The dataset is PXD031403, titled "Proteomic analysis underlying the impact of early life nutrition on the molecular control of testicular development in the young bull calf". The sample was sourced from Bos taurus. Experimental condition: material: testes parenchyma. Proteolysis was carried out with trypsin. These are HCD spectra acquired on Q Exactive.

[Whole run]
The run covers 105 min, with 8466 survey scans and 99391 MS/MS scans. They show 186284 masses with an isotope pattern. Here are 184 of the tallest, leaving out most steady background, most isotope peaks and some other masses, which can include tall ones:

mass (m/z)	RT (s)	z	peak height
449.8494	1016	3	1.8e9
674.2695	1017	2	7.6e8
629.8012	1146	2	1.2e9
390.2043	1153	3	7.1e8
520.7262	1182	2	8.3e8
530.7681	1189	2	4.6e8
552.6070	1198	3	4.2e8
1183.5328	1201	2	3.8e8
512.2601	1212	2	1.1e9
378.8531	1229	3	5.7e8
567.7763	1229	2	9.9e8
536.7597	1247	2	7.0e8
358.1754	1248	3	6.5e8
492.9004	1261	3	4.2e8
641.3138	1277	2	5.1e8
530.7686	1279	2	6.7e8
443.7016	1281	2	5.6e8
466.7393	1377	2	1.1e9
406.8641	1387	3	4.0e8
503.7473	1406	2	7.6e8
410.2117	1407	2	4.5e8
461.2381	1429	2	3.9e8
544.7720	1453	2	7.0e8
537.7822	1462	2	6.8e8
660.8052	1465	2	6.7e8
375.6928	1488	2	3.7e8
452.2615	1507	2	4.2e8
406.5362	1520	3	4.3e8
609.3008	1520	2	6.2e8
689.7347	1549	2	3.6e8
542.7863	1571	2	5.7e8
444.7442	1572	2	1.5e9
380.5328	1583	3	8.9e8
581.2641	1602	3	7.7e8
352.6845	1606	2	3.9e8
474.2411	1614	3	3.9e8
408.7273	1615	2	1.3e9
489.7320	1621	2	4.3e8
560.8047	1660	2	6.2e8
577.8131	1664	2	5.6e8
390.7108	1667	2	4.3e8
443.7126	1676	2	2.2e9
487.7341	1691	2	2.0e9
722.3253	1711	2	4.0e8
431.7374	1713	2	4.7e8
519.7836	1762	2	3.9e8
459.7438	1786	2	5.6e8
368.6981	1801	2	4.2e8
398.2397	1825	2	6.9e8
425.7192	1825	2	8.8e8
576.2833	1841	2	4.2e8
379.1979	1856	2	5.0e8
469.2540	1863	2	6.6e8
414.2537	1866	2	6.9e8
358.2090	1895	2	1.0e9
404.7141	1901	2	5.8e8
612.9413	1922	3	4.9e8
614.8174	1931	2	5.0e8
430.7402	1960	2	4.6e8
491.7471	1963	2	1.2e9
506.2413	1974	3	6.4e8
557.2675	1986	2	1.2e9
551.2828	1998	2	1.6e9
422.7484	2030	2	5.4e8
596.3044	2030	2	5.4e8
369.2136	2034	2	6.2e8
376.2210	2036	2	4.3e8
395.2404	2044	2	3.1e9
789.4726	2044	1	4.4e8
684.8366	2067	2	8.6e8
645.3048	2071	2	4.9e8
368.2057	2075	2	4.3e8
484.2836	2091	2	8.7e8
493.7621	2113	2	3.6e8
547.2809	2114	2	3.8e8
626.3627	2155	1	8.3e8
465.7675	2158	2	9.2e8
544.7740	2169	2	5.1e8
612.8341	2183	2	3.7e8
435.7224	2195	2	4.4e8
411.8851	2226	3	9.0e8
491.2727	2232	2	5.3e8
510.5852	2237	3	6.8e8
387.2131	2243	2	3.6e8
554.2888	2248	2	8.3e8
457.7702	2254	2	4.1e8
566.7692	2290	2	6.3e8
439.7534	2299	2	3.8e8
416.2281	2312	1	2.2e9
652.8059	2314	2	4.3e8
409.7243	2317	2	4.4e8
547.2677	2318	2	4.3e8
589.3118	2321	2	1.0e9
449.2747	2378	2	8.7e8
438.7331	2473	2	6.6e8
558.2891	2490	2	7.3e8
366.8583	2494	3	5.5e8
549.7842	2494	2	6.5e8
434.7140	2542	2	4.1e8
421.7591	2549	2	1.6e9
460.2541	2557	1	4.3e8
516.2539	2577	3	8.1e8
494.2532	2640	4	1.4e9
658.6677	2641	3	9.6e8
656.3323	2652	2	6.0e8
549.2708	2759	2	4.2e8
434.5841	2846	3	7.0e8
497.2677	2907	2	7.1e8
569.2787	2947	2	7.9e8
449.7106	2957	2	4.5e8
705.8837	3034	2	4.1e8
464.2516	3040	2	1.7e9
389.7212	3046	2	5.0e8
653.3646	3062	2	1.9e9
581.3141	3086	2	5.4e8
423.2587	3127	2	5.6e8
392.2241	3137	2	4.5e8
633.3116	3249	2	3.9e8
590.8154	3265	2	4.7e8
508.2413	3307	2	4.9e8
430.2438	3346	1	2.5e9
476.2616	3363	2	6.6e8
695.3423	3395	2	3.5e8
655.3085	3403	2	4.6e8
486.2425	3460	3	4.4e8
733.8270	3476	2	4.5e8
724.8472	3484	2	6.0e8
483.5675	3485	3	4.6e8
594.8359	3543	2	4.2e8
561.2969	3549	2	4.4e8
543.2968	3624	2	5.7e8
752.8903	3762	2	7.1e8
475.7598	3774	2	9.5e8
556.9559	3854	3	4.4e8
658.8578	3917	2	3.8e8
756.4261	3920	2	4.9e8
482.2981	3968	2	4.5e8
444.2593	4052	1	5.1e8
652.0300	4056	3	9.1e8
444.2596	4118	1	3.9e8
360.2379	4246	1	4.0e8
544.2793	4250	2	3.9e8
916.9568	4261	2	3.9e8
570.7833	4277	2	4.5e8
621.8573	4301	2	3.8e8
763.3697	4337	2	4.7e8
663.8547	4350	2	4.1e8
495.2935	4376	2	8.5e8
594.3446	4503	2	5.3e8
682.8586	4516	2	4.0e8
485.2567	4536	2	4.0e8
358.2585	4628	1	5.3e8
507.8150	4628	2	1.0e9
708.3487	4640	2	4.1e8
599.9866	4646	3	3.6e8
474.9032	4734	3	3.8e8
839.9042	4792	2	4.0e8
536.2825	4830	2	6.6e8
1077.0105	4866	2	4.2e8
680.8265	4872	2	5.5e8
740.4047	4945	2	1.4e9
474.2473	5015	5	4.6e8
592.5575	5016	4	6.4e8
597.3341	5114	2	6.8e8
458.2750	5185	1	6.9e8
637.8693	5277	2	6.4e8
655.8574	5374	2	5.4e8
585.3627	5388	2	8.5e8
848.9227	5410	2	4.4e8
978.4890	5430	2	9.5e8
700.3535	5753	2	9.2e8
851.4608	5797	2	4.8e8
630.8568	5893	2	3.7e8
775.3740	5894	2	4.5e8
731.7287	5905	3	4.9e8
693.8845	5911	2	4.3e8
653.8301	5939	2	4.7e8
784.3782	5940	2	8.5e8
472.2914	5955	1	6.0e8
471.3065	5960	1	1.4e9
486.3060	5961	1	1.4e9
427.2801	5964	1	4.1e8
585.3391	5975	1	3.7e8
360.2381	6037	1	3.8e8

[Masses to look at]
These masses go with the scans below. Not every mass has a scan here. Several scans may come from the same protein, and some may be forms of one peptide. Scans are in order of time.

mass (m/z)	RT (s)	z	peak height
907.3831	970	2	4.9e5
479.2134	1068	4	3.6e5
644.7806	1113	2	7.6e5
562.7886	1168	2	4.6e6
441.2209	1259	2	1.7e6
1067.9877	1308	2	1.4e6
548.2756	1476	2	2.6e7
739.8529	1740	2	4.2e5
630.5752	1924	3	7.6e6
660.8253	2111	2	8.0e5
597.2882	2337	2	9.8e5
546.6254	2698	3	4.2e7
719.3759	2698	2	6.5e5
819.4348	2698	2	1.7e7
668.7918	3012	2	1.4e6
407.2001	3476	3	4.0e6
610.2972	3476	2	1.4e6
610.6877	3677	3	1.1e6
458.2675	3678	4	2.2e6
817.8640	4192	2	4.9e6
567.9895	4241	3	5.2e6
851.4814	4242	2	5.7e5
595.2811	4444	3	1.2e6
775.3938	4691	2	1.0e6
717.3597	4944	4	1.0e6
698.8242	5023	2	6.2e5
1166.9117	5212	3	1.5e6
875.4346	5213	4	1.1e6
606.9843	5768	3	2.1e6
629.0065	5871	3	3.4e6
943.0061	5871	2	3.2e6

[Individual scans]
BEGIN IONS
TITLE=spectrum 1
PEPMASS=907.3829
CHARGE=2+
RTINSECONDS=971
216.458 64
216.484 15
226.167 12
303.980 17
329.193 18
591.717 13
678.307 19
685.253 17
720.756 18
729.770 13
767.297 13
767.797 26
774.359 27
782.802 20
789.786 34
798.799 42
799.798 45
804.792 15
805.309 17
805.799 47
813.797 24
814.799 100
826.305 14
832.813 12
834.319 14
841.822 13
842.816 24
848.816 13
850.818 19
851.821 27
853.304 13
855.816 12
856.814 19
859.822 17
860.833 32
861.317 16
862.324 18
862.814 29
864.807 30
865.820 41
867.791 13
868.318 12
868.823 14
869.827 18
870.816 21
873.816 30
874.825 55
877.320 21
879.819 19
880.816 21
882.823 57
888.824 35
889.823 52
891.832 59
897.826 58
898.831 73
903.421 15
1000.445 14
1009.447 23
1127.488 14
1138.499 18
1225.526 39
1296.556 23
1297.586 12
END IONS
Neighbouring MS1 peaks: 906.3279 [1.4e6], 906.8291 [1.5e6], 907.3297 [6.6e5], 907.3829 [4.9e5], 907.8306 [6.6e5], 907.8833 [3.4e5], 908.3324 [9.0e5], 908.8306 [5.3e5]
Peptide matches:
- EESTAASETTEGSQGDSK	90%
Protein: histone acetyltransferase (CREBBP, F1MD32)
Assigned peaks: 678.307 is y7, 805.309 is b8, 1009.447 is y10, 1138.499 is y11, 1225.526 is y12, 1296.556 is y13

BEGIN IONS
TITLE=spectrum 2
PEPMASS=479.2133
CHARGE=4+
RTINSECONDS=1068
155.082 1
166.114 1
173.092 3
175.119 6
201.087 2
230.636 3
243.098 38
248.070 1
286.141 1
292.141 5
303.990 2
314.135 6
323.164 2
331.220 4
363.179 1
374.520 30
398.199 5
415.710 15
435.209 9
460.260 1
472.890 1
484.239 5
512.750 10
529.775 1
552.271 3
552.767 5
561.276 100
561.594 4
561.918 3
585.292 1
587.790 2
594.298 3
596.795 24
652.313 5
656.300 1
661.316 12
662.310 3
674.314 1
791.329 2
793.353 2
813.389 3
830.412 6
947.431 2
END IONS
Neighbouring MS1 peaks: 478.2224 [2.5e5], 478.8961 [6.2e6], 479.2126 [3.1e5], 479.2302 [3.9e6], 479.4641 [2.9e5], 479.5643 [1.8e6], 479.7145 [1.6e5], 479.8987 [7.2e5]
Peptide matches:
- AC(cam)PEEDRPEEDREGPK	60%
- something else	40%
Protein: Mitochondrial ubiquitin ligase activator of NFKB 1 (MUL1, E1BGD5), if the peptide is right
Assigned peaks: 415.710 is y7^2+, 561.594 is y14^3+, 793.353 is y13^2+, 813.389 is y7-NH3, 830.412 is y7

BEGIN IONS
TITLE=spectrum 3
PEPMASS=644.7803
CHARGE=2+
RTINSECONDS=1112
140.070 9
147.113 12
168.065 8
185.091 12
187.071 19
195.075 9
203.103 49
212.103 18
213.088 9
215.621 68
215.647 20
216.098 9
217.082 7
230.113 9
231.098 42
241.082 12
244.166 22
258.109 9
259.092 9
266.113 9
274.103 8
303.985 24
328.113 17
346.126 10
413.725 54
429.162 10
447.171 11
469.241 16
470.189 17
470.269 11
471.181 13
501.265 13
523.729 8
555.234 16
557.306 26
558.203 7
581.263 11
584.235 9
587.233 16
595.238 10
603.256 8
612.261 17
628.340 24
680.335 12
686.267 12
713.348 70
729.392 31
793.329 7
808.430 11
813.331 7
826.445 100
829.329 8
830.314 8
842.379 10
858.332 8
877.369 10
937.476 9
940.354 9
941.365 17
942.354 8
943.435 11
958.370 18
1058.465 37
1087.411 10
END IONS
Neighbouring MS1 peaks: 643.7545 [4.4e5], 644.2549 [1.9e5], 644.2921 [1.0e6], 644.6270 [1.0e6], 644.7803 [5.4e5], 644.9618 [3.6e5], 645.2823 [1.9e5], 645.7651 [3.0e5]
Peptide matches:
- TEDTEPDAGEPK	99%
Protein: histone acetyltransferase (CREBBP, F1MD32)
Assigned peaks: 147.113 is y1, 203.103 is a2, 213.088 is b2-H2O, 231.098 is b2, 244.166 is y2, 258.109 is int. AGE, 328.113 is b3-H2O, 346.126 is b3, 429.162 is b4-H2O, 447.171 is b4, 470.189 is int. PDAGE, 501.265 is y5, 558.203 is b5-H2O, 713.348 is y7, 943.435 is y9, 1058.465 is y10

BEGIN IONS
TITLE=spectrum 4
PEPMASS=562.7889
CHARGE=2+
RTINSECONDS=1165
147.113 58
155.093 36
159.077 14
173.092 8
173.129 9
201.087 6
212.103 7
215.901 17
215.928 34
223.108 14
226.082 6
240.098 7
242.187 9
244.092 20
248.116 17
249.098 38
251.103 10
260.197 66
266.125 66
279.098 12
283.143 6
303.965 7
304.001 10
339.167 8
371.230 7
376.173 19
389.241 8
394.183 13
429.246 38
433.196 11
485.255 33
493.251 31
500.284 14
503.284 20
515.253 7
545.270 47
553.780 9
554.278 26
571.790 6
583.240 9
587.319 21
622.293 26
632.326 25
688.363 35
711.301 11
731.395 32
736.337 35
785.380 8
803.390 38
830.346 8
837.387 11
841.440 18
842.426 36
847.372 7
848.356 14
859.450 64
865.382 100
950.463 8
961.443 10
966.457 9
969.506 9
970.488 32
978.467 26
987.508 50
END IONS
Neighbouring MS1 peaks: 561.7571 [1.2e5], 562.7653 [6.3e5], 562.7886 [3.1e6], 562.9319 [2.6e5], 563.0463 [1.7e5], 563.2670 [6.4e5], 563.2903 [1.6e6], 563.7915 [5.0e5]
Peptide matches:
- HQQVENELK	99%
Protein: Utrophin (UTRN, A0AAA9TJR2)
Assigned peaks: 147.113 is y1, 226.082 is int. EN-H2O, 242.187 is y2-H2O, 244.092 is int. EN, 248.116 is b2-H2O, 249.098 is b2-NH3, 260.197 is y2, 266.125 is b2, 371.230 is y3-H2O, 376.173 is b3-H2O, 389.241 is y3, 394.183 is b3, 433.196 is b7^2+, 485.255 is y8-H2O^2+, 493.251 is b4, 503.284 is y4, 553.780 is p-H2O^2+, 554.278 is p-NH3^2+, 622.293 is b5, 632.326 is y5, 731.395 is y6, 736.337 is b6, 837.387 is a7, 841.440 is y7-H2O, 842.426 is y7-NH3, 847.372 is b7-H2O, 848.356 is b7-NH3, 859.450 is y7, 865.382 is b7, 950.463 is a8, 961.443 is b8-NH3, 969.506 is y8-H2O, 970.488 is y8-NH3, 978.467 is b8, 987.508 is y8
Further peaks fit a co-eluting peptide: ASYDTSAPNAK, 2+, precursor 562.77. Ions: 159.077 is b2, 429.246 is y4, 500.284 is y5, 587.319 is y6, 688.363 is y7, 803.390 is y8, 966.457 is y9

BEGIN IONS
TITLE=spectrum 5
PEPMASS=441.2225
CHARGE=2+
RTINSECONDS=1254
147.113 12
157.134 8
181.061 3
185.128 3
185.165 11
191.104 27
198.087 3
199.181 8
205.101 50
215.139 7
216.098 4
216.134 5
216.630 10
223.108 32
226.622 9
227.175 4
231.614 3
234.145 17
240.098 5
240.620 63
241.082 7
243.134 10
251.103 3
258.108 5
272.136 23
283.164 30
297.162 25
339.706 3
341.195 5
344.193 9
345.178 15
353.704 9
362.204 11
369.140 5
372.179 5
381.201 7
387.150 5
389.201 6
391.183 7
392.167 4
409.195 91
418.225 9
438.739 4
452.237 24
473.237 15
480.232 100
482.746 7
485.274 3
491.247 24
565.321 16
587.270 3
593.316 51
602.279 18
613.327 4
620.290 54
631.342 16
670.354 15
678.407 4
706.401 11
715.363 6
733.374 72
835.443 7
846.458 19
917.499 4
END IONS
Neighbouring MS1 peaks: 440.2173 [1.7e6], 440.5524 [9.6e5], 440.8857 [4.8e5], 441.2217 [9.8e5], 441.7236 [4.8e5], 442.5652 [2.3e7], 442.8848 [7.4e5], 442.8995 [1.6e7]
Peptide matches:
- SYENLQK	75%
- something else	25%
Protein: MutS homolog 3 (MSH3, A0A3Q1NHH2), if the peptide is right
Assigned peaks: 147.113 is y1, 223.108 is a2, 251.103 is b2, 485.274 is y4-NH3, 613.327 is y5-H2O, 631.342 is y5

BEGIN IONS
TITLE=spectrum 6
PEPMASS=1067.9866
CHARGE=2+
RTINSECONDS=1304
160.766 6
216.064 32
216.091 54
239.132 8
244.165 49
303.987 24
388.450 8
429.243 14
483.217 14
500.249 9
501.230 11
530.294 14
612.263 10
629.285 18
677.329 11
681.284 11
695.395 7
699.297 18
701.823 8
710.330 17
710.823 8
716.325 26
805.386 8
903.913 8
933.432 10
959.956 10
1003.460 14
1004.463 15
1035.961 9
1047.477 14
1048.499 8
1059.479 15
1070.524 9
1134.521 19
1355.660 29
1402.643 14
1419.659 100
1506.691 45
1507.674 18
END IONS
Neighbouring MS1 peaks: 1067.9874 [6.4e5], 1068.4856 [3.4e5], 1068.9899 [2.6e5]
Peptide matches:
- SELGNQSPSTSNQQM(ox)TGQPK	99%
Protein: Torsin-1A-interacting protein 1 (TOR1AIP1, F1N4E5)
Assigned peaks: 244.165 is y2, 429.243 is y4, 483.217 is b5-H2O, 501.230 is b5, 530.294 is y5, 612.263 is b6-NH3, 629.285 is b6, 677.329 is y6, 699.297 is b7-NH3, 701.823 is y13-NH3^2+, 710.330 is y13^2+, 716.325 is b7, 805.386 is y7, 933.432 is y8, 959.956 is y18^2+, 1047.477 is y9, 1059.479 is p-NH3^2+, 1070.524 is y10-CH4SO, 1134.521 is y10, 1355.660 is y13-CH4SO, 1402.643 is y13-NH3, 1419.659 is y13, 1506.691 is y14

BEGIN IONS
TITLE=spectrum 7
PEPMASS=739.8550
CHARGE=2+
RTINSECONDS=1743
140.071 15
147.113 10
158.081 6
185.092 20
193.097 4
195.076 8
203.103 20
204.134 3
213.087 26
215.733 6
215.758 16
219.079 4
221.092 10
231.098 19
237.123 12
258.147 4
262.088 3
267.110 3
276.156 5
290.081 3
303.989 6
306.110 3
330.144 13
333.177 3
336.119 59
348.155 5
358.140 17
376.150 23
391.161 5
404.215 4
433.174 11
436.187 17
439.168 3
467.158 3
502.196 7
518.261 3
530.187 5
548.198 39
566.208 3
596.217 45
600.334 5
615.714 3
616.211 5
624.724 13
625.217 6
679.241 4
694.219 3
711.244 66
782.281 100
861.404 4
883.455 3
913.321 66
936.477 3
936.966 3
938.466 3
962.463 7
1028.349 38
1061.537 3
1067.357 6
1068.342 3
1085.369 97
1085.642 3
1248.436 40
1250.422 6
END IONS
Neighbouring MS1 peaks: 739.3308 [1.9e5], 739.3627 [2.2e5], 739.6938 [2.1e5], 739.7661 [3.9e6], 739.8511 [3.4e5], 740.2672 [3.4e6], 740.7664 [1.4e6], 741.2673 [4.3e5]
Peptide matches:
- GVTC(cam)VSQM(ox)PVAEGK	90%
Protein: Mediator of RNA polymerase II transcription subunit 20 (MED20, F6RGV5)
Assigned peaks: 147.113 is y1, 204.134 is y2, 258.147 is b3, 333.177 is y3, 404.215 is y4, 600.334 is y6, 962.463 is y9, 1061.537 is y10

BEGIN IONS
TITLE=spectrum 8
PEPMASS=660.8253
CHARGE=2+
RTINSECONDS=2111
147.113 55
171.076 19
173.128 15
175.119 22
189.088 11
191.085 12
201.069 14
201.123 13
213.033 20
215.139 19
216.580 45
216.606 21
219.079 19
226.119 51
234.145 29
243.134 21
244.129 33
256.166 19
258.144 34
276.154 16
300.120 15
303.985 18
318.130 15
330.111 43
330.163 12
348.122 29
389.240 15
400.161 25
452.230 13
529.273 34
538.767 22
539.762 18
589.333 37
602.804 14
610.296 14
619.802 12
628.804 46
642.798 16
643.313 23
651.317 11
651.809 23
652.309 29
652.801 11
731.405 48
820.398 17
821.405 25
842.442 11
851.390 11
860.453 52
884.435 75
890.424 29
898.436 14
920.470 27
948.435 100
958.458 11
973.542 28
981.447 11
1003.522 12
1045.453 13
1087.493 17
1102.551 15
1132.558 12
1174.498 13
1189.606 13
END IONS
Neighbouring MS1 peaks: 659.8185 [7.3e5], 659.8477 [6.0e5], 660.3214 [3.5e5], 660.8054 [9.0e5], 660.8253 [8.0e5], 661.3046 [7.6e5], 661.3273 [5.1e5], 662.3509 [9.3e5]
Peptide matches:
- MSELEAASVQQK	99%
Protein: a variant or close relative of Torsin-1A-interacting protein 1 (TOR1AIP1, F1N4E5)
Assigned peaks: 147.113 is y1, 191.085 is a2, 201.069 is b2-H2O, 219.079 is b2, 258.144 is y2-NH3, 330.111 is b3-H2O, 348.122 is b3, 589.333 is y5, 652.309 is p-NH3^2+, 731.405 is y7, 842.442 is y8-H2O, 860.453 is y8, 1189.606 is y11

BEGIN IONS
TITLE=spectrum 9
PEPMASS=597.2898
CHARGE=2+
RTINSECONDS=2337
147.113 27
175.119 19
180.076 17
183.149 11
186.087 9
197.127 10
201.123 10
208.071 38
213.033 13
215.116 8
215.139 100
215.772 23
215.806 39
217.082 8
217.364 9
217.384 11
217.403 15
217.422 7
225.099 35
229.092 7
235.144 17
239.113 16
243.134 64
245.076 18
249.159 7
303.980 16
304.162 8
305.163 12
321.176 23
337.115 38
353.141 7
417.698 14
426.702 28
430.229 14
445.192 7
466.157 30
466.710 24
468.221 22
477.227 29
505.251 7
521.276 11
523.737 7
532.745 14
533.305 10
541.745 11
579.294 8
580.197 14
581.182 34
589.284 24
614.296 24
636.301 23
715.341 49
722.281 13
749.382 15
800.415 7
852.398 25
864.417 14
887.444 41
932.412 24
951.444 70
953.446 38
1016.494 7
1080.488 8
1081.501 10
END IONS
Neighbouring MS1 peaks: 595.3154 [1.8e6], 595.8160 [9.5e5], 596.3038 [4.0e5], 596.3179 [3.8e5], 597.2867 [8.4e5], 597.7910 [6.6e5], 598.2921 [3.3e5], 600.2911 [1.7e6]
Peptide matches:
- LESDIDNM(ox)LK	99%
Protein: Utrophin (UTRN, A0AAA9TJR2)
Assigned peaks: 147.113 is y1, 215.139 is a2, 243.134 is b2, 445.192 is b4, 521.276 is y4, 636.301 is y5, 749.382 is y6, 800.415 is y7-CH4SO, 864.417 is y7, 887.444 is y8-CH4SO, 951.444 is y8, 1016.494 is y9-CH4SO, 1080.488 is y9

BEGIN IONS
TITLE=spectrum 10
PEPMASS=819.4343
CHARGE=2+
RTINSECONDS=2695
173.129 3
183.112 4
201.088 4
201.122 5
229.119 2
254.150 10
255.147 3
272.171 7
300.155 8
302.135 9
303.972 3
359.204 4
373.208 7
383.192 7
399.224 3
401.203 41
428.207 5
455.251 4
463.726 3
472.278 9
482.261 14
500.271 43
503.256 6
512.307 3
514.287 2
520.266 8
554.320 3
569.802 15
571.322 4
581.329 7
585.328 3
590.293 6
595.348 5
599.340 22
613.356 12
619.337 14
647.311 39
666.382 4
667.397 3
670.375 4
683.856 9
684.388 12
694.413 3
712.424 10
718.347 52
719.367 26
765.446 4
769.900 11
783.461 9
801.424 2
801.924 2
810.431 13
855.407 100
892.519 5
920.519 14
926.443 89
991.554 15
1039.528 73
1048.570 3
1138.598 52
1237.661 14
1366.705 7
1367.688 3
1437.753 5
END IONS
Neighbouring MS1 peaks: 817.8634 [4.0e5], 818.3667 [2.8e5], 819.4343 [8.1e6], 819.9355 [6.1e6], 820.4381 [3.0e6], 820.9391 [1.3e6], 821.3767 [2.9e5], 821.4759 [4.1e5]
Peptide matches:
- VTAEVVLAHAGSGSSPR	99%
Protein: Dolichyl-diphosphooligosaccharide--protein glycosyltransferase subunit 1 (RPN1, A0AAA9TFB6)
Assigned peaks: 173.129 is a2, 183.112 is b2-H2O, 201.088 is int. AE, 201.122 is b2, 229.119 is int. EV, 254.150 is b3-H2O, 255.147 is y2-NH3, 272.171 is y2, 300.155 is int. AEV, 302.135 is int. TAE, 359.204 is y3, 373.208 is a4, 383.192 is b4-H2O, 399.224 is int. AEVV, 401.203 is b4, 428.207 is y9^2+, 463.726 is y10^2+, 472.278 is a5, 482.261 is b5-H2O, 500.271 is b5, 503.256 is y5, 520.266 is y11^2+, 569.802 is y12^2+, 581.329 is b6-H2O, 590.293 is y6, 599.340 is b6, 619.337 is y13^2+, 647.311 is y7, 683.856 is b15^2+, 694.413 is b7-H2O, 712.424 is b7, 718.347 is y8, 765.446 is b8-H2O, 769.900 is y16^2+, 783.461 is b8, 810.431 is p-H2O^2+, 855.407 is y9, 892.519 is a9, 920.519 is b9, 926.443 is y10, 991.554 is b10, 1039.528 is y11, 1048.570 is b11, 1138.598 is y12, 1237.661 is y13, 1366.705 is b15, 1437.753 is y15

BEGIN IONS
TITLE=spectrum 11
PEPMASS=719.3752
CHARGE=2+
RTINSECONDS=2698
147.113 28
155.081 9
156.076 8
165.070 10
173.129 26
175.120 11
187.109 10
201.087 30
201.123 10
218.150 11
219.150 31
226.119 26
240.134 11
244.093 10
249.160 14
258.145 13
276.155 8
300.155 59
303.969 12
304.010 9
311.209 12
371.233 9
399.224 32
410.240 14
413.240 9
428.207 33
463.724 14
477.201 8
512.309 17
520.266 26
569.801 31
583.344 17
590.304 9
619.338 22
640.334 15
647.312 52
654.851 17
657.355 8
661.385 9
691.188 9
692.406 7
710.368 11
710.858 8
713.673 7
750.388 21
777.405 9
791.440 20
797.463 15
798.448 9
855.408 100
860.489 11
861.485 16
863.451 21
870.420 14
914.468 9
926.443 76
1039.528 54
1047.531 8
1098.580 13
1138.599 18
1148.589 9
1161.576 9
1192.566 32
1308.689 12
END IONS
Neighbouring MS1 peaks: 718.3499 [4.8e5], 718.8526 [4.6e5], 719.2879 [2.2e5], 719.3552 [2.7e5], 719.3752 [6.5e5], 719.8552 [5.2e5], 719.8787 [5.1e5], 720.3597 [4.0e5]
Relative to scan 10, this peptide measures about 200.12 Da lighter. The two peak together, so the shorter may have broken off the longer in the ion source. Recurring here: that scan's y9^2+, y10, y10^2+, y11, y11^2+, y12, y12^2+ and y13^2+. Shifted by that mass: that scan's b4 to 201.087 (b2 here), b5 to 300.155 (b3 here), b6 to 399.224 (b4 here), b7 to 512.309 (b5 here), b8 to 583.344 (b6 here).
Peptide matches:
- AEVVLAHAGSGSSPR	99%
Protein: Dolichyl-diphosphooligosaccharide--protein glycosyltransferase subunit 1 (RPN1, A0AAA9TFB6)
Assigned peaks: 175.120 is y1, 201.087 is b2, 300.155 is b3, 399.224 is b4, 428.207 is y9^2+, 463.724 is y10^2+, 512.309 is b5, 520.266 is y11^2+, 569.801 is y12^2+, 583.344 is b6, 619.338 is y13^2+, 647.312 is y7, 710.368 is p-H2O^2+, 710.858 is p-NH3^2+, 791.440 is b8, 855.408 is y9, 926.443 is y10, 1039.528 is y11, 1138.599 is y12

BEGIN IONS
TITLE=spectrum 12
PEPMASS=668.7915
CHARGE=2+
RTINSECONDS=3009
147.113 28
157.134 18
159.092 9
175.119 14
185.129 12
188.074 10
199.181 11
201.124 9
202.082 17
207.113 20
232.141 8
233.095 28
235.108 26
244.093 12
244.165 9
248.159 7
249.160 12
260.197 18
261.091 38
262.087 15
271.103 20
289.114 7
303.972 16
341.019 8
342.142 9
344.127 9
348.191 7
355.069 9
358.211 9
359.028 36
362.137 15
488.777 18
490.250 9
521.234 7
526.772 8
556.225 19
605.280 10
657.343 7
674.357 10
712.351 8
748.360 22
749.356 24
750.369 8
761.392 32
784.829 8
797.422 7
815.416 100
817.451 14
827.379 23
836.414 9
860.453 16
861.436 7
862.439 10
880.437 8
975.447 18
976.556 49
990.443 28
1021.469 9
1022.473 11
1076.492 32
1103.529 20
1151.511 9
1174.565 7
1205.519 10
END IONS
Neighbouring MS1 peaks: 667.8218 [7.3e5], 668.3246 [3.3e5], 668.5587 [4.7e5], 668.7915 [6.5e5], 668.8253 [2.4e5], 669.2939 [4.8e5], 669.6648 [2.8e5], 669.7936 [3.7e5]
Peptide matches:
- METC(cam)PLDDDLK	99%
Protein: Utrophin (UTRN, A0AAA9TJR2)
Assigned peaks: 147.113 is y1, 233.095 is a2, 260.197 is y2, 261.091 is b2, 344.127 is b3-H2O, 362.137 is b3, 490.250 is y4, 556.225 is int. PLDDD, 605.280 is y5, 815.416 is y7, 975.447 is y8, 1076.492 is y9
Further peaks fit a co-eluting peptide: YALYDATYETK, 2+, precursor 669.32. Ions: 235.108 is b2, 248.159 is y2, 348.191 is b3, 712.351 is y6, 827.379 is y7, 990.443 is y8, 1103.529 is y9, 1174.565 is y10

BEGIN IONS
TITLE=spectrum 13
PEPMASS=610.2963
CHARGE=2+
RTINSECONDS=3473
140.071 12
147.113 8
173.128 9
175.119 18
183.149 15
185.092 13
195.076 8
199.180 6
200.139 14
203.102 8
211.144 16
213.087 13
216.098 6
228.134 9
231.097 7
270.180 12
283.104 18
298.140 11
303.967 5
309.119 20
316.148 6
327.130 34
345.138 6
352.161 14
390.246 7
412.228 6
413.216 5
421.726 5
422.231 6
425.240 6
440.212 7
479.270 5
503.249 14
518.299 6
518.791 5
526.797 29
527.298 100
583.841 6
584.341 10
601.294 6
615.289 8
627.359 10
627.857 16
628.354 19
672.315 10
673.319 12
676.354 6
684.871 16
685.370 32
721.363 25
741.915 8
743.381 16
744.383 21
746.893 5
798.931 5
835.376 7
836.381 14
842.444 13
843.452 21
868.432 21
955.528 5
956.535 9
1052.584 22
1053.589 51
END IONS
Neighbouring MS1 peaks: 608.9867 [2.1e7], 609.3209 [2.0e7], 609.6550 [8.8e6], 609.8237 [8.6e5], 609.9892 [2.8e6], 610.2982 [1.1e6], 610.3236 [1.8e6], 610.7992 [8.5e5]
Peptide matches:
- VDHFGFNIDR	90%
Protein: Lysosomal Pro-X carboxypeptidase (PRCP, Q2TA14)
Assigned peaks: 175.119 is y1, 352.161 is b3, 503.249 is y8^2+, 601.294 is p-H2O^2+, 721.363 is y6, 868.432 is y7
Further peaks fit a co-eluting peptide: ETNLDSLPLVDTHSKR, 3+, precursor 608.99. Ions: 231.097 is b2, 345.138 is b3, 390.246 is y3, 628.354 is y5, 743.381 is y6, 842.444 is y7, 955.528 is y8, 1052.584 is y9

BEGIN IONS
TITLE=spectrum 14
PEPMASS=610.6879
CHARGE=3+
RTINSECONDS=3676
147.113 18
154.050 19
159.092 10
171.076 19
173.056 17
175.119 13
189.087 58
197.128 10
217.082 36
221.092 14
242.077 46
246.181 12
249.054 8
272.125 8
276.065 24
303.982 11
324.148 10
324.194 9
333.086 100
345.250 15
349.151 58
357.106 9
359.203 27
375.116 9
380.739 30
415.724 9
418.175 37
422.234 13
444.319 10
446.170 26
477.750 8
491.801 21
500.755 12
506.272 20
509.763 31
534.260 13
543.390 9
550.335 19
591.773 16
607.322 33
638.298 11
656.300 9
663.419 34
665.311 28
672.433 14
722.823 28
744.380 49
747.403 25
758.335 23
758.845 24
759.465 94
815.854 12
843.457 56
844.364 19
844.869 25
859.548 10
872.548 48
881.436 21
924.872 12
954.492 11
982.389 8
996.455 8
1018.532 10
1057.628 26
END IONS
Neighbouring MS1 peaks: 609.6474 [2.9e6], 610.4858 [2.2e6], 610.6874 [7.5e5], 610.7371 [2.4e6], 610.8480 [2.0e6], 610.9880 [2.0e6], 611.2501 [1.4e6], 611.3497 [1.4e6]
Peptide matches:
- ISHLVLPVQPENDLKK	90%
Protein: Torsin-1A-interacting protein 1 (TOR1AIP1, F1N4E5)
Assigned peaks: 147.113 is y1, 380.739 is b7^2+, 422.234 is y7^2+, 477.750 is y8-NH3^2+, 550.335 is b5, 663.419 is b6, 843.457 is y7, 859.548 is b8, 954.492 is y8-NH3
Further peaks fit a co-eluting peptide: YGQISEVVVVK, 2+, precursor 610.85. Ions: 221.092 is b2, 246.181 is y2, 345.250 is y3, 349.151 is b3, 444.319 is y4, 543.390 is y5, 672.433 is y6, 759.465 is y7, 872.548 is y8, 1057.628 is y10

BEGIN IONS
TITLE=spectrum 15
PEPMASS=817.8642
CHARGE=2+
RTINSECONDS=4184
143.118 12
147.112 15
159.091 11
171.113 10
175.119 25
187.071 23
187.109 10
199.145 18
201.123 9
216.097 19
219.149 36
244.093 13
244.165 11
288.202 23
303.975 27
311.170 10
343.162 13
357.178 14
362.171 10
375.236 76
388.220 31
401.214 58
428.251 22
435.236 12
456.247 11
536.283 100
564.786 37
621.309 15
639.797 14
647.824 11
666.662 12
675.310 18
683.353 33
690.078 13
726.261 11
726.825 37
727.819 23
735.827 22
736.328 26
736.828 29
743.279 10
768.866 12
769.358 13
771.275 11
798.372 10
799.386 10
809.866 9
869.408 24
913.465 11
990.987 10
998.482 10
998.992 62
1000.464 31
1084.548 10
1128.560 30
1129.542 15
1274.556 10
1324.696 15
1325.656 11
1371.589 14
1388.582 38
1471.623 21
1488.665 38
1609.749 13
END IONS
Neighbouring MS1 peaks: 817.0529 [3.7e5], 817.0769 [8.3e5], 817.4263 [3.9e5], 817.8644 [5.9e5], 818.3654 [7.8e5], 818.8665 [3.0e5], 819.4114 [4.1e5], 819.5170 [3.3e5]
Peptide matches:
- FVDSGEMAESFPYR	99%
Protein: a variant or close relative of histone acetyltransferase (CREBBP, F1MD32)
Assigned peaks: 175.119 is y1, 219.149 is a2, 362.171 is b3, 435.236 is y3, 735.827 is y13-NH3^2+, 736.328 is y13-NH3^2+ isotope, 736.828 is y13-NH3^2+ 2nd isotope, 798.372 is y6, 869.408 is y7, 1000.464 is y8, 1388.582 is y12

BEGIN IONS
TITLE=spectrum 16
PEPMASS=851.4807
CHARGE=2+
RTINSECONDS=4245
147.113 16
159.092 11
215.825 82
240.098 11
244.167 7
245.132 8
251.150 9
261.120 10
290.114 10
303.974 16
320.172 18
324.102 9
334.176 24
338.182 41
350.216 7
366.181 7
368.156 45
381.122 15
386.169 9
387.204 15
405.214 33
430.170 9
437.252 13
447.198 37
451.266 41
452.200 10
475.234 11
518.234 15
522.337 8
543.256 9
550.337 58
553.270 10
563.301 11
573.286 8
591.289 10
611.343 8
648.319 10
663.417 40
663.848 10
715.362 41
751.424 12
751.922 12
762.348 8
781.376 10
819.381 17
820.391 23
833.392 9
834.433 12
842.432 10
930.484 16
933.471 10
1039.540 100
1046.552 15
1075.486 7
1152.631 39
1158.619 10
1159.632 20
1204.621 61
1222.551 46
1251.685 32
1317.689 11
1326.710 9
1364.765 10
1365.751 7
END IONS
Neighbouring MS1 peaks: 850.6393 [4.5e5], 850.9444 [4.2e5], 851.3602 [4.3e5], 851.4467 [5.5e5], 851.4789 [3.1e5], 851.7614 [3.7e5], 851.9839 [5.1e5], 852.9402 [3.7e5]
Relative to scan 14, this peptide measures about 128.10 Da lighter. The peaks in common include that scan's b5, b6 and y1. Moved by the same mass: scan 14's y7 to 715.362 (y6 here).
Peptide matches:
- ISHLVLPVQPENDLK	99%
Protein: Torsin-1A-interacting protein 1 (TOR1AIP1, F1N4E5)
Assigned peaks: 147.113 is y1, 320.172 is b3-H2O, 338.182 is b3, 350.216 is int. HLV, 437.252 is int. SHLV, 451.266 is b4, 522.337 is a5, 550.337 is b5, 663.417 is b6, 715.362 is y6, 751.424 is y13^2+, 751.922 is y13^2+ isotope, 1039.540 is y9, 1152.631 is y10, 1251.685 is y11, 1364.765 is y12

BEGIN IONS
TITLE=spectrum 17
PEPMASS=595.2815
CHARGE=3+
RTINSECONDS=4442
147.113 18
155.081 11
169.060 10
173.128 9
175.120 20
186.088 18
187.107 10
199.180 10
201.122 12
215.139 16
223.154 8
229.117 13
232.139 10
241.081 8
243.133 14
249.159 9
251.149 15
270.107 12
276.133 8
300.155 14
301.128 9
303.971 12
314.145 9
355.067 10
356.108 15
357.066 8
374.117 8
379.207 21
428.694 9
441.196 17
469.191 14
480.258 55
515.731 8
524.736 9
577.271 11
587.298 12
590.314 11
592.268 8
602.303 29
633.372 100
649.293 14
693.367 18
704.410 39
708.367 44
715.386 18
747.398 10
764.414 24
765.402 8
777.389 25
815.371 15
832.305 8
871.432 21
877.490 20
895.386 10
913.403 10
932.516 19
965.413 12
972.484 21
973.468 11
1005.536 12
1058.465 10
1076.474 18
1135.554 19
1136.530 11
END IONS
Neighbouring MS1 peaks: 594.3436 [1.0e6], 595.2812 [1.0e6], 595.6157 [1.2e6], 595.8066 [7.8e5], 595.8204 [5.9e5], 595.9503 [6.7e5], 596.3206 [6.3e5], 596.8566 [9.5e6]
Peptide matches:
- GPDELHYTYLDTFGR	99%
Protein: Dolichyl-diphosphooligosaccharide--protein glycosyltransferase subunit 1 (RPN1, A0AAA9TFB6)
Assigned peaks: 155.081 is b2, 175.120 is y1, 232.139 is y2, 270.107 is b3, 379.207 is y3, 480.258 is y4, 577.271 is y5-H2O, 592.268 is int. PDELH, 649.293 is b6, 708.367 is y6, 815.371 is y13^2+, 871.432 is y7, 895.386 is b8-H2O, 913.403 is b8, 972.484 is y8, 1058.465 is b9-H2O, 1076.474 is b9, 1135.554 is y9

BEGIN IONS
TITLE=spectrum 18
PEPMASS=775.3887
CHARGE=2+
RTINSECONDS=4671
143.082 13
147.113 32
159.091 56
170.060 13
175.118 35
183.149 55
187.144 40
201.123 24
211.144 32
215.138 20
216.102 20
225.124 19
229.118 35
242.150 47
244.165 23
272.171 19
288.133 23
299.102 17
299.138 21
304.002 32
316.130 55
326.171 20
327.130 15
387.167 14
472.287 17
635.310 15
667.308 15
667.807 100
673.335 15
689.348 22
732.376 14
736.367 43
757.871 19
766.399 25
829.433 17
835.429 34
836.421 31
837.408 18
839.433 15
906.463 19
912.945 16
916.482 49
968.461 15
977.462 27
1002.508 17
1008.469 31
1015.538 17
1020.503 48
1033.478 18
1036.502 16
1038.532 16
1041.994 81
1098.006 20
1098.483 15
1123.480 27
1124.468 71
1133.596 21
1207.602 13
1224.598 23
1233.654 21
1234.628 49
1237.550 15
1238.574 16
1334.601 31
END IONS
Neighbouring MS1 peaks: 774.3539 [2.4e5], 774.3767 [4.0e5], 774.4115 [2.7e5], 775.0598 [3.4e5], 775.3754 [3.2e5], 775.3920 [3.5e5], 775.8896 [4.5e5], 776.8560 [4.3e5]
Peptide matches:
- WETLNAVTSSWQK	99%
Protein: Utrophin (UTRN, A0AAA9TJR2)
Assigned peaks: 147.113 is y1, 159.091 is immonium W, 288.133 is a2, 316.130 is b2, 635.310 is y5, 673.335 is y12-H2O^2+, 736.367 is y6, 835.429 is y7, 906.463 is y8, 1002.508 is b9, 1020.503 is y9, 1133.596 is y10, 1234.628 is y11

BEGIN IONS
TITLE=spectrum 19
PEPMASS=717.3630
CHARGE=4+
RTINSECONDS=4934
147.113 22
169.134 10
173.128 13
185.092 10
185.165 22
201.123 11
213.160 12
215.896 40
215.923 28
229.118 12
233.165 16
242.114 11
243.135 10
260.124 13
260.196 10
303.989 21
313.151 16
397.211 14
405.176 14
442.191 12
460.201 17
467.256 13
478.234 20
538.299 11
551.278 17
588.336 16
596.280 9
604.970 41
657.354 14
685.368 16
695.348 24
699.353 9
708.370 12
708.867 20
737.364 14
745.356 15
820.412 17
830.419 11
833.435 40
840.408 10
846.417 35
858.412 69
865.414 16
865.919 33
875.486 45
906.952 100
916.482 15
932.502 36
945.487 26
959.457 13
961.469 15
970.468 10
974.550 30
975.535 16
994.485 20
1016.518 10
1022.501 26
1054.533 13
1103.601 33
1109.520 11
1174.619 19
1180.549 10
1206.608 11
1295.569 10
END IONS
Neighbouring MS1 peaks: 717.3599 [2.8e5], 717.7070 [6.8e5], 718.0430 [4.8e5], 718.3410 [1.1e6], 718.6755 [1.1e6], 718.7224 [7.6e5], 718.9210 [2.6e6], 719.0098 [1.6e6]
Peptide matches:
- NSASHVVYPVPGNLEEEEWVRPVMK	90%
Protein: SWI/SNF related, matrix associated, actin dependent regulator of chromatin subfamily c member 2 (SMARCC2, F1N4N6)
Assigned peaks: 147.113 is y1, 478.234 is b9^2+, 596.280 is b6, 604.970 is y15^3+, 695.348 is b7, 830.419 is a8, 840.408 is b8-H2O, 858.412 is b8, 906.952 is y15^2+, 1054.533 is b10

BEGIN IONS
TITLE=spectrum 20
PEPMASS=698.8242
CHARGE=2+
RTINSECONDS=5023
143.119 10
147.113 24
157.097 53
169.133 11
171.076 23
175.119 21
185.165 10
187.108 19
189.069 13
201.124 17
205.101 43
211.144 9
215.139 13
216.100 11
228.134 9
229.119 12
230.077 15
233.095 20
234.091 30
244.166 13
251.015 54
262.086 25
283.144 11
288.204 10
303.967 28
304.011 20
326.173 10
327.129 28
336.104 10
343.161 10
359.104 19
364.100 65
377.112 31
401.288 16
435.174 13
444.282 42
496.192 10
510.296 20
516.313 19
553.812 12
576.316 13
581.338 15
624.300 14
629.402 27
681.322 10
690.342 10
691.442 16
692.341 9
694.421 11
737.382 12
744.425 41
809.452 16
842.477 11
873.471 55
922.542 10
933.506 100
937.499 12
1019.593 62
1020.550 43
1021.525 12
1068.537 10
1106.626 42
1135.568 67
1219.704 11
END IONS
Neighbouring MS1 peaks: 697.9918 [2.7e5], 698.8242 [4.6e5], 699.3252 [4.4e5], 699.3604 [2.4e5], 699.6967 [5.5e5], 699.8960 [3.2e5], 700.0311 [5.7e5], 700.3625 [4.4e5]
Peptide matches:
- C(cam)TDFEDIDLLR	99%
Protein: MutS homolog 3 (MSH3, A0A3Q1NHH2)
Assigned peaks: 175.119 is y1, 234.091 is a2, 262.086 is b2, 288.204 is y2, 359.104 is b3-H2O, 377.112 is b3, 401.288 is y3, 516.313 is y4, 629.402 is y5, 744.425 is y6, 873.471 is y7, 1020.550 is y8, 1135.568 is y9
Further peaks fit a co-eluting peptide: TMNDLSSQLSPLDLHPSLK, 3+, precursor 699.36. Ions: 147.113 is y1, 233.095 is b2, 444.282 is y4, 581.338 is y5, 694.421 is y6, 809.452 is y7, 922.542 is y8, 1019.593 is y9, 1106.626 is y10, 1219.704 is y11

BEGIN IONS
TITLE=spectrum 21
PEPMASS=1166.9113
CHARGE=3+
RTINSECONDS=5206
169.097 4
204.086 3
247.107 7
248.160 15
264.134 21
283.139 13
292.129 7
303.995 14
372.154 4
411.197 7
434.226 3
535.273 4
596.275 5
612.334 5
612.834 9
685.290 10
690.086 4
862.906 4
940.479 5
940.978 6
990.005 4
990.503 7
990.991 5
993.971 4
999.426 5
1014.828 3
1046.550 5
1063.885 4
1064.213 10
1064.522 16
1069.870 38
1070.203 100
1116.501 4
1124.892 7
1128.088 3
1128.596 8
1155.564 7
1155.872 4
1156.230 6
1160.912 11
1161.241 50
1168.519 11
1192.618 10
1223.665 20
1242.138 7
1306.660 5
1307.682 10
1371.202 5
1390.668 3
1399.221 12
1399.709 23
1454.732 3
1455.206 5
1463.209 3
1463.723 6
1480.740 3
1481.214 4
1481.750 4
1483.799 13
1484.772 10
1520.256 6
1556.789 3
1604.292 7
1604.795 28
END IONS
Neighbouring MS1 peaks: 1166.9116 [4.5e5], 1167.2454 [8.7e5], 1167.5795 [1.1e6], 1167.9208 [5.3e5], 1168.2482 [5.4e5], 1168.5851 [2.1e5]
Peptide matches:
- QYPANQGQEVEYLVTGTHPYPPGPGVALTADTK	99%
Protein: Pleiotropic regulator 1 (PLRG1, Q2KID6)
Assigned peaks: 248.160 is y2, 264.134 is a2, 283.139 is int. PAN, 292.129 is b2, 372.154 is b3-NH3, 411.197 is int. PANQ, 434.226 is y4, 535.273 is y5, 596.275 is int. PANQGQ, 612.334 is y13^2+, 685.290 is b6-NH3, 940.479 is y19^2+, 940.978 is y19^2+ isotope, 990.005 is y20^2+, 990.503 is y20^2+ isotope, 999.426 is b9-NH3, 1046.550 is y21^2+, 1069.870 is y31^3+, 1070.203 is y31^3+ isotope, 1128.088 is y22^2+, 1128.596 is y22^2+ isotope, 1160.912 is p-H2O^3+, 1161.241 is p-NH3^3+, 1192.618 is y23^2+, 1223.665 is y13, 1242.138 is y24^2+, 1306.660 is y25^2+, 1390.668 is b26^2+, 1399.221 is y27^2+, 1454.732 is y28-NH3^2+, 1463.209 is y28^2+, 1483.799 is y15, 1520.256 is y29^2+, 1604.292 is y31^2+

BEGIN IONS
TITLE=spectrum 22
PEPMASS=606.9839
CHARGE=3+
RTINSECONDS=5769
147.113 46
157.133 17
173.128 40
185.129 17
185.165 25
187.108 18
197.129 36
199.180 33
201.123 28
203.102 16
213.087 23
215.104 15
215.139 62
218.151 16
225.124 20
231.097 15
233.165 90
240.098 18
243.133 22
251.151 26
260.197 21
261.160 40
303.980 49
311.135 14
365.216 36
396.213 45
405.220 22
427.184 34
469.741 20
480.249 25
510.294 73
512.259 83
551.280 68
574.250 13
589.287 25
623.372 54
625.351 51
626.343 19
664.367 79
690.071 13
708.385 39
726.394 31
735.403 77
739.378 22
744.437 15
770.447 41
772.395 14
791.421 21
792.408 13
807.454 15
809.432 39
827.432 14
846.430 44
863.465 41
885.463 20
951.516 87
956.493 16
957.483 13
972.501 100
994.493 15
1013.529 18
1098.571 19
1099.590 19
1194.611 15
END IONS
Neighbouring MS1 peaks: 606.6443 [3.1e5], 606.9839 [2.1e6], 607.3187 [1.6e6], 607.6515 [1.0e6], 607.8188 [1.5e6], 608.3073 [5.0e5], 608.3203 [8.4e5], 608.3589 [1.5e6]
Peptide matches:
- HLNFLTTEQALADFAK	99%
Protein: Lysosomal Pro-X carboxypeptidase (PRCP, Q2TA14)
Assigned peaks: 147.113 is y1, 157.133 is int. AL-CO, 185.129 is int. AL, 197.129 is int. LT-H2O, 201.123 is y2-NH3, 203.102 is int. TT, 213.087 is int. TE-H2O, 215.139 is int. LT, 218.151 is y2, 231.097 is int. TE, 233.165 is int. FL-CO, 251.151 is b2, 261.160 is int. FL, 365.216 is y3, 405.220 is b7-H2O^2+, 469.741 is b8-H2O^2+, 480.249 is y4, 512.259 is b4, 551.280 is y5, 589.287 is y11-NH3^2+, 625.351 is b5, 664.367 is y6, 708.385 is b6-H2O, 726.394 is b6, 735.403 is y7, 792.408 is b14-H2O^2+, 809.432 is b7-H2O, 827.432 is b7, 846.430 is y8-NH3, 863.465 is y8, 956.493 is b8, 1194.611 is y11

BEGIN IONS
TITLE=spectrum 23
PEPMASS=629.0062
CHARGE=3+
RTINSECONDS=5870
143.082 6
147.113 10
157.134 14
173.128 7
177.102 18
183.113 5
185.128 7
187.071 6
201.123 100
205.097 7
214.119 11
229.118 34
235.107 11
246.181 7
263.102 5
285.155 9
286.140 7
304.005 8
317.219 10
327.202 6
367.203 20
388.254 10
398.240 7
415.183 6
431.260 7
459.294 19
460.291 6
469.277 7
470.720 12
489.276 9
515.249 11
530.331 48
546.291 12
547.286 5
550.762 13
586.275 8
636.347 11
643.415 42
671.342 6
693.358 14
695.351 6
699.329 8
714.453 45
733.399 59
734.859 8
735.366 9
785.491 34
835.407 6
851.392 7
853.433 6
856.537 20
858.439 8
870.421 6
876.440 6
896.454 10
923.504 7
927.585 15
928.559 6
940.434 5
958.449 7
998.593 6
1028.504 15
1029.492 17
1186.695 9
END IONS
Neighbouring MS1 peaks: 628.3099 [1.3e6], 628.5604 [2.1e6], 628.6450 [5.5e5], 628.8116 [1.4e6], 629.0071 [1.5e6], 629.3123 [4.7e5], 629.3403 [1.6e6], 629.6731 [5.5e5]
Peptide matches:
- DIGEGNLSTAAAAALAAAAVK	99%
Protein: SWI/SNF related, matrix associated, actin dependent regulator of chromatin subfamily c member 2 (SMARCC2, F1N4N6)
Assigned peaks: 143.082 is int. AA, 147.113 is y1, 157.134 is int. AL-CO, 185.128 is int. AL, 187.071 is int. GE, 201.123 is a2, 214.119 is int. AAA, 229.118 is b2, 246.181 is y2, 285.155 is int. GNL, 286.140 is b3, 317.219 is y3, 327.202 is int. AAAL, 388.254 is y4, 415.183 is b4, 459.294 is y5, 530.331 is y6, 643.415 is y7, 671.342 is a7, 699.329 is b7, 714.453 is y8, 785.491 is y9, 856.537 is y10, 940.434 is b10-H2O, 958.449 is b10, 998.593 is y12, 1029.492 is b11, 1186.695 is y14

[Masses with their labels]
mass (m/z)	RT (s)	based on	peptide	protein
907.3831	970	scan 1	EESTAASETTEGSQGDSK	CREBBP
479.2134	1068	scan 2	AC(cam)PEEDRPEEDREGPK (uncertain)	MUL1, if the peptide is right
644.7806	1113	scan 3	TEDTEPDAGEPK	CREBBP
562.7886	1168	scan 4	HQQVENELK	UTRN
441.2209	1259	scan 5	SYENLQK (uncertain)	MSH3, if the peptide is right
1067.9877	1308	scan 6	SELGNQSPSTSNQQM(ox)TGQPK	TOR1AIP1
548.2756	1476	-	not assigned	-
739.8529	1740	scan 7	GVTC(cam)VSQM(ox)PVAEGK	MED20
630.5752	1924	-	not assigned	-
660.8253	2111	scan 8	MSELEAASVQQK	a variant or close relative of TOR1AIP1
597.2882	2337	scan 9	LESDIDNM(ox)LK	UTRN
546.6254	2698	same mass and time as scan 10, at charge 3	VTAEVVLAHAGSGSSPR	RPN1
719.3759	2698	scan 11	AEVVLAHAGSGSSPR	RPN1
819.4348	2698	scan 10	VTAEVVLAHAGSGSSPR	RPN1
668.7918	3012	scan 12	METC(cam)PLDDDLK	UTRN
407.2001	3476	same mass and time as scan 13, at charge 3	VDHFGFNIDR	PRCP
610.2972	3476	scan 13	VDHFGFNIDR	PRCP
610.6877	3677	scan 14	ISHLVLPVQPENDLKK	TOR1AIP1
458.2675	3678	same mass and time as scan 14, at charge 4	ISHLVLPVQPENDLKK	TOR1AIP1
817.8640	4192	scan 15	FVDSGEMAESFPYR	a variant or close relative of CREBBP
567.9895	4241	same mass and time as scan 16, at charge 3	ISHLVLPVQPENDLK	TOR1AIP1
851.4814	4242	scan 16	ISHLVLPVQPENDLK	TOR1AIP1
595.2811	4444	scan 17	GPDELHYTYLDTFGR	RPN1
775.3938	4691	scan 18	WETLNAVTSSWQK	UTRN
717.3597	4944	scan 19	NSASHVVYPVPGNLEEEEWVRPVMK	SMARCC2
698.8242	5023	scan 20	C(cam)TDFEDIDLLR	MSH3
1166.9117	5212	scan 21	QYPANQGQEVEYLVTGTHPYPPGPGVALTADTK	PLRG1
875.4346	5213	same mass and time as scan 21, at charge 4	QYPANQGQEVEYLVTGTHPYPPGPGVALTADTK	PLRG1
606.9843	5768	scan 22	HLNFLTTEQALADFAK	PRCP
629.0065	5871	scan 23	DIGEGNLSTAAAAALAAAAVK	SMARCC2
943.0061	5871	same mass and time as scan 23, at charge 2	DIGEGNLSTAAAAALAAAAVK	SMARCC2

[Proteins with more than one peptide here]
- Scans 1, 3 and 15: 3 peptides of histone acetyltransferase (CREBBP, F1MD32) or of its close relatives.
- Scans 4, 9, 12 and 18: 4 peptides of Utrophin (UTRN, A0AAA9TJR2). These scans cover residues 449-459, 902-910, 1784-1793 and 2677-2689 of its 3439 residues.
- Scans 6, 8, 14 and 16: 4 peptides of Torsin-1A-interacting protein 1 (TOR1AIP1, F1N4E5) or of its close relatives.
- Scans 10, 11 and 17: 3 peptides of Dolichyl-diphosphooligosaccharide--protein glycosyltransferase subunit 1 (RPN1, A0AAA9TFB6). These scans cover residues 144-160 and 487-501 of its 702 residues.
- Scans 13 and 22: 2 peptides of Lysosomal Pro-X carboxypeptidase (PRCP, Q2TA14). These scans cover residues 59-68 and 143-158 of its 499 residues.
- Scans 19 and 23: 2 peptides of SWI/SNF related, matrix associated, actin dependent regulator of chromatin subfamily c member 2 (SMARCC2, F1N4N6). These scans cover residues 172-196 and 852-872 of its 1212 residues.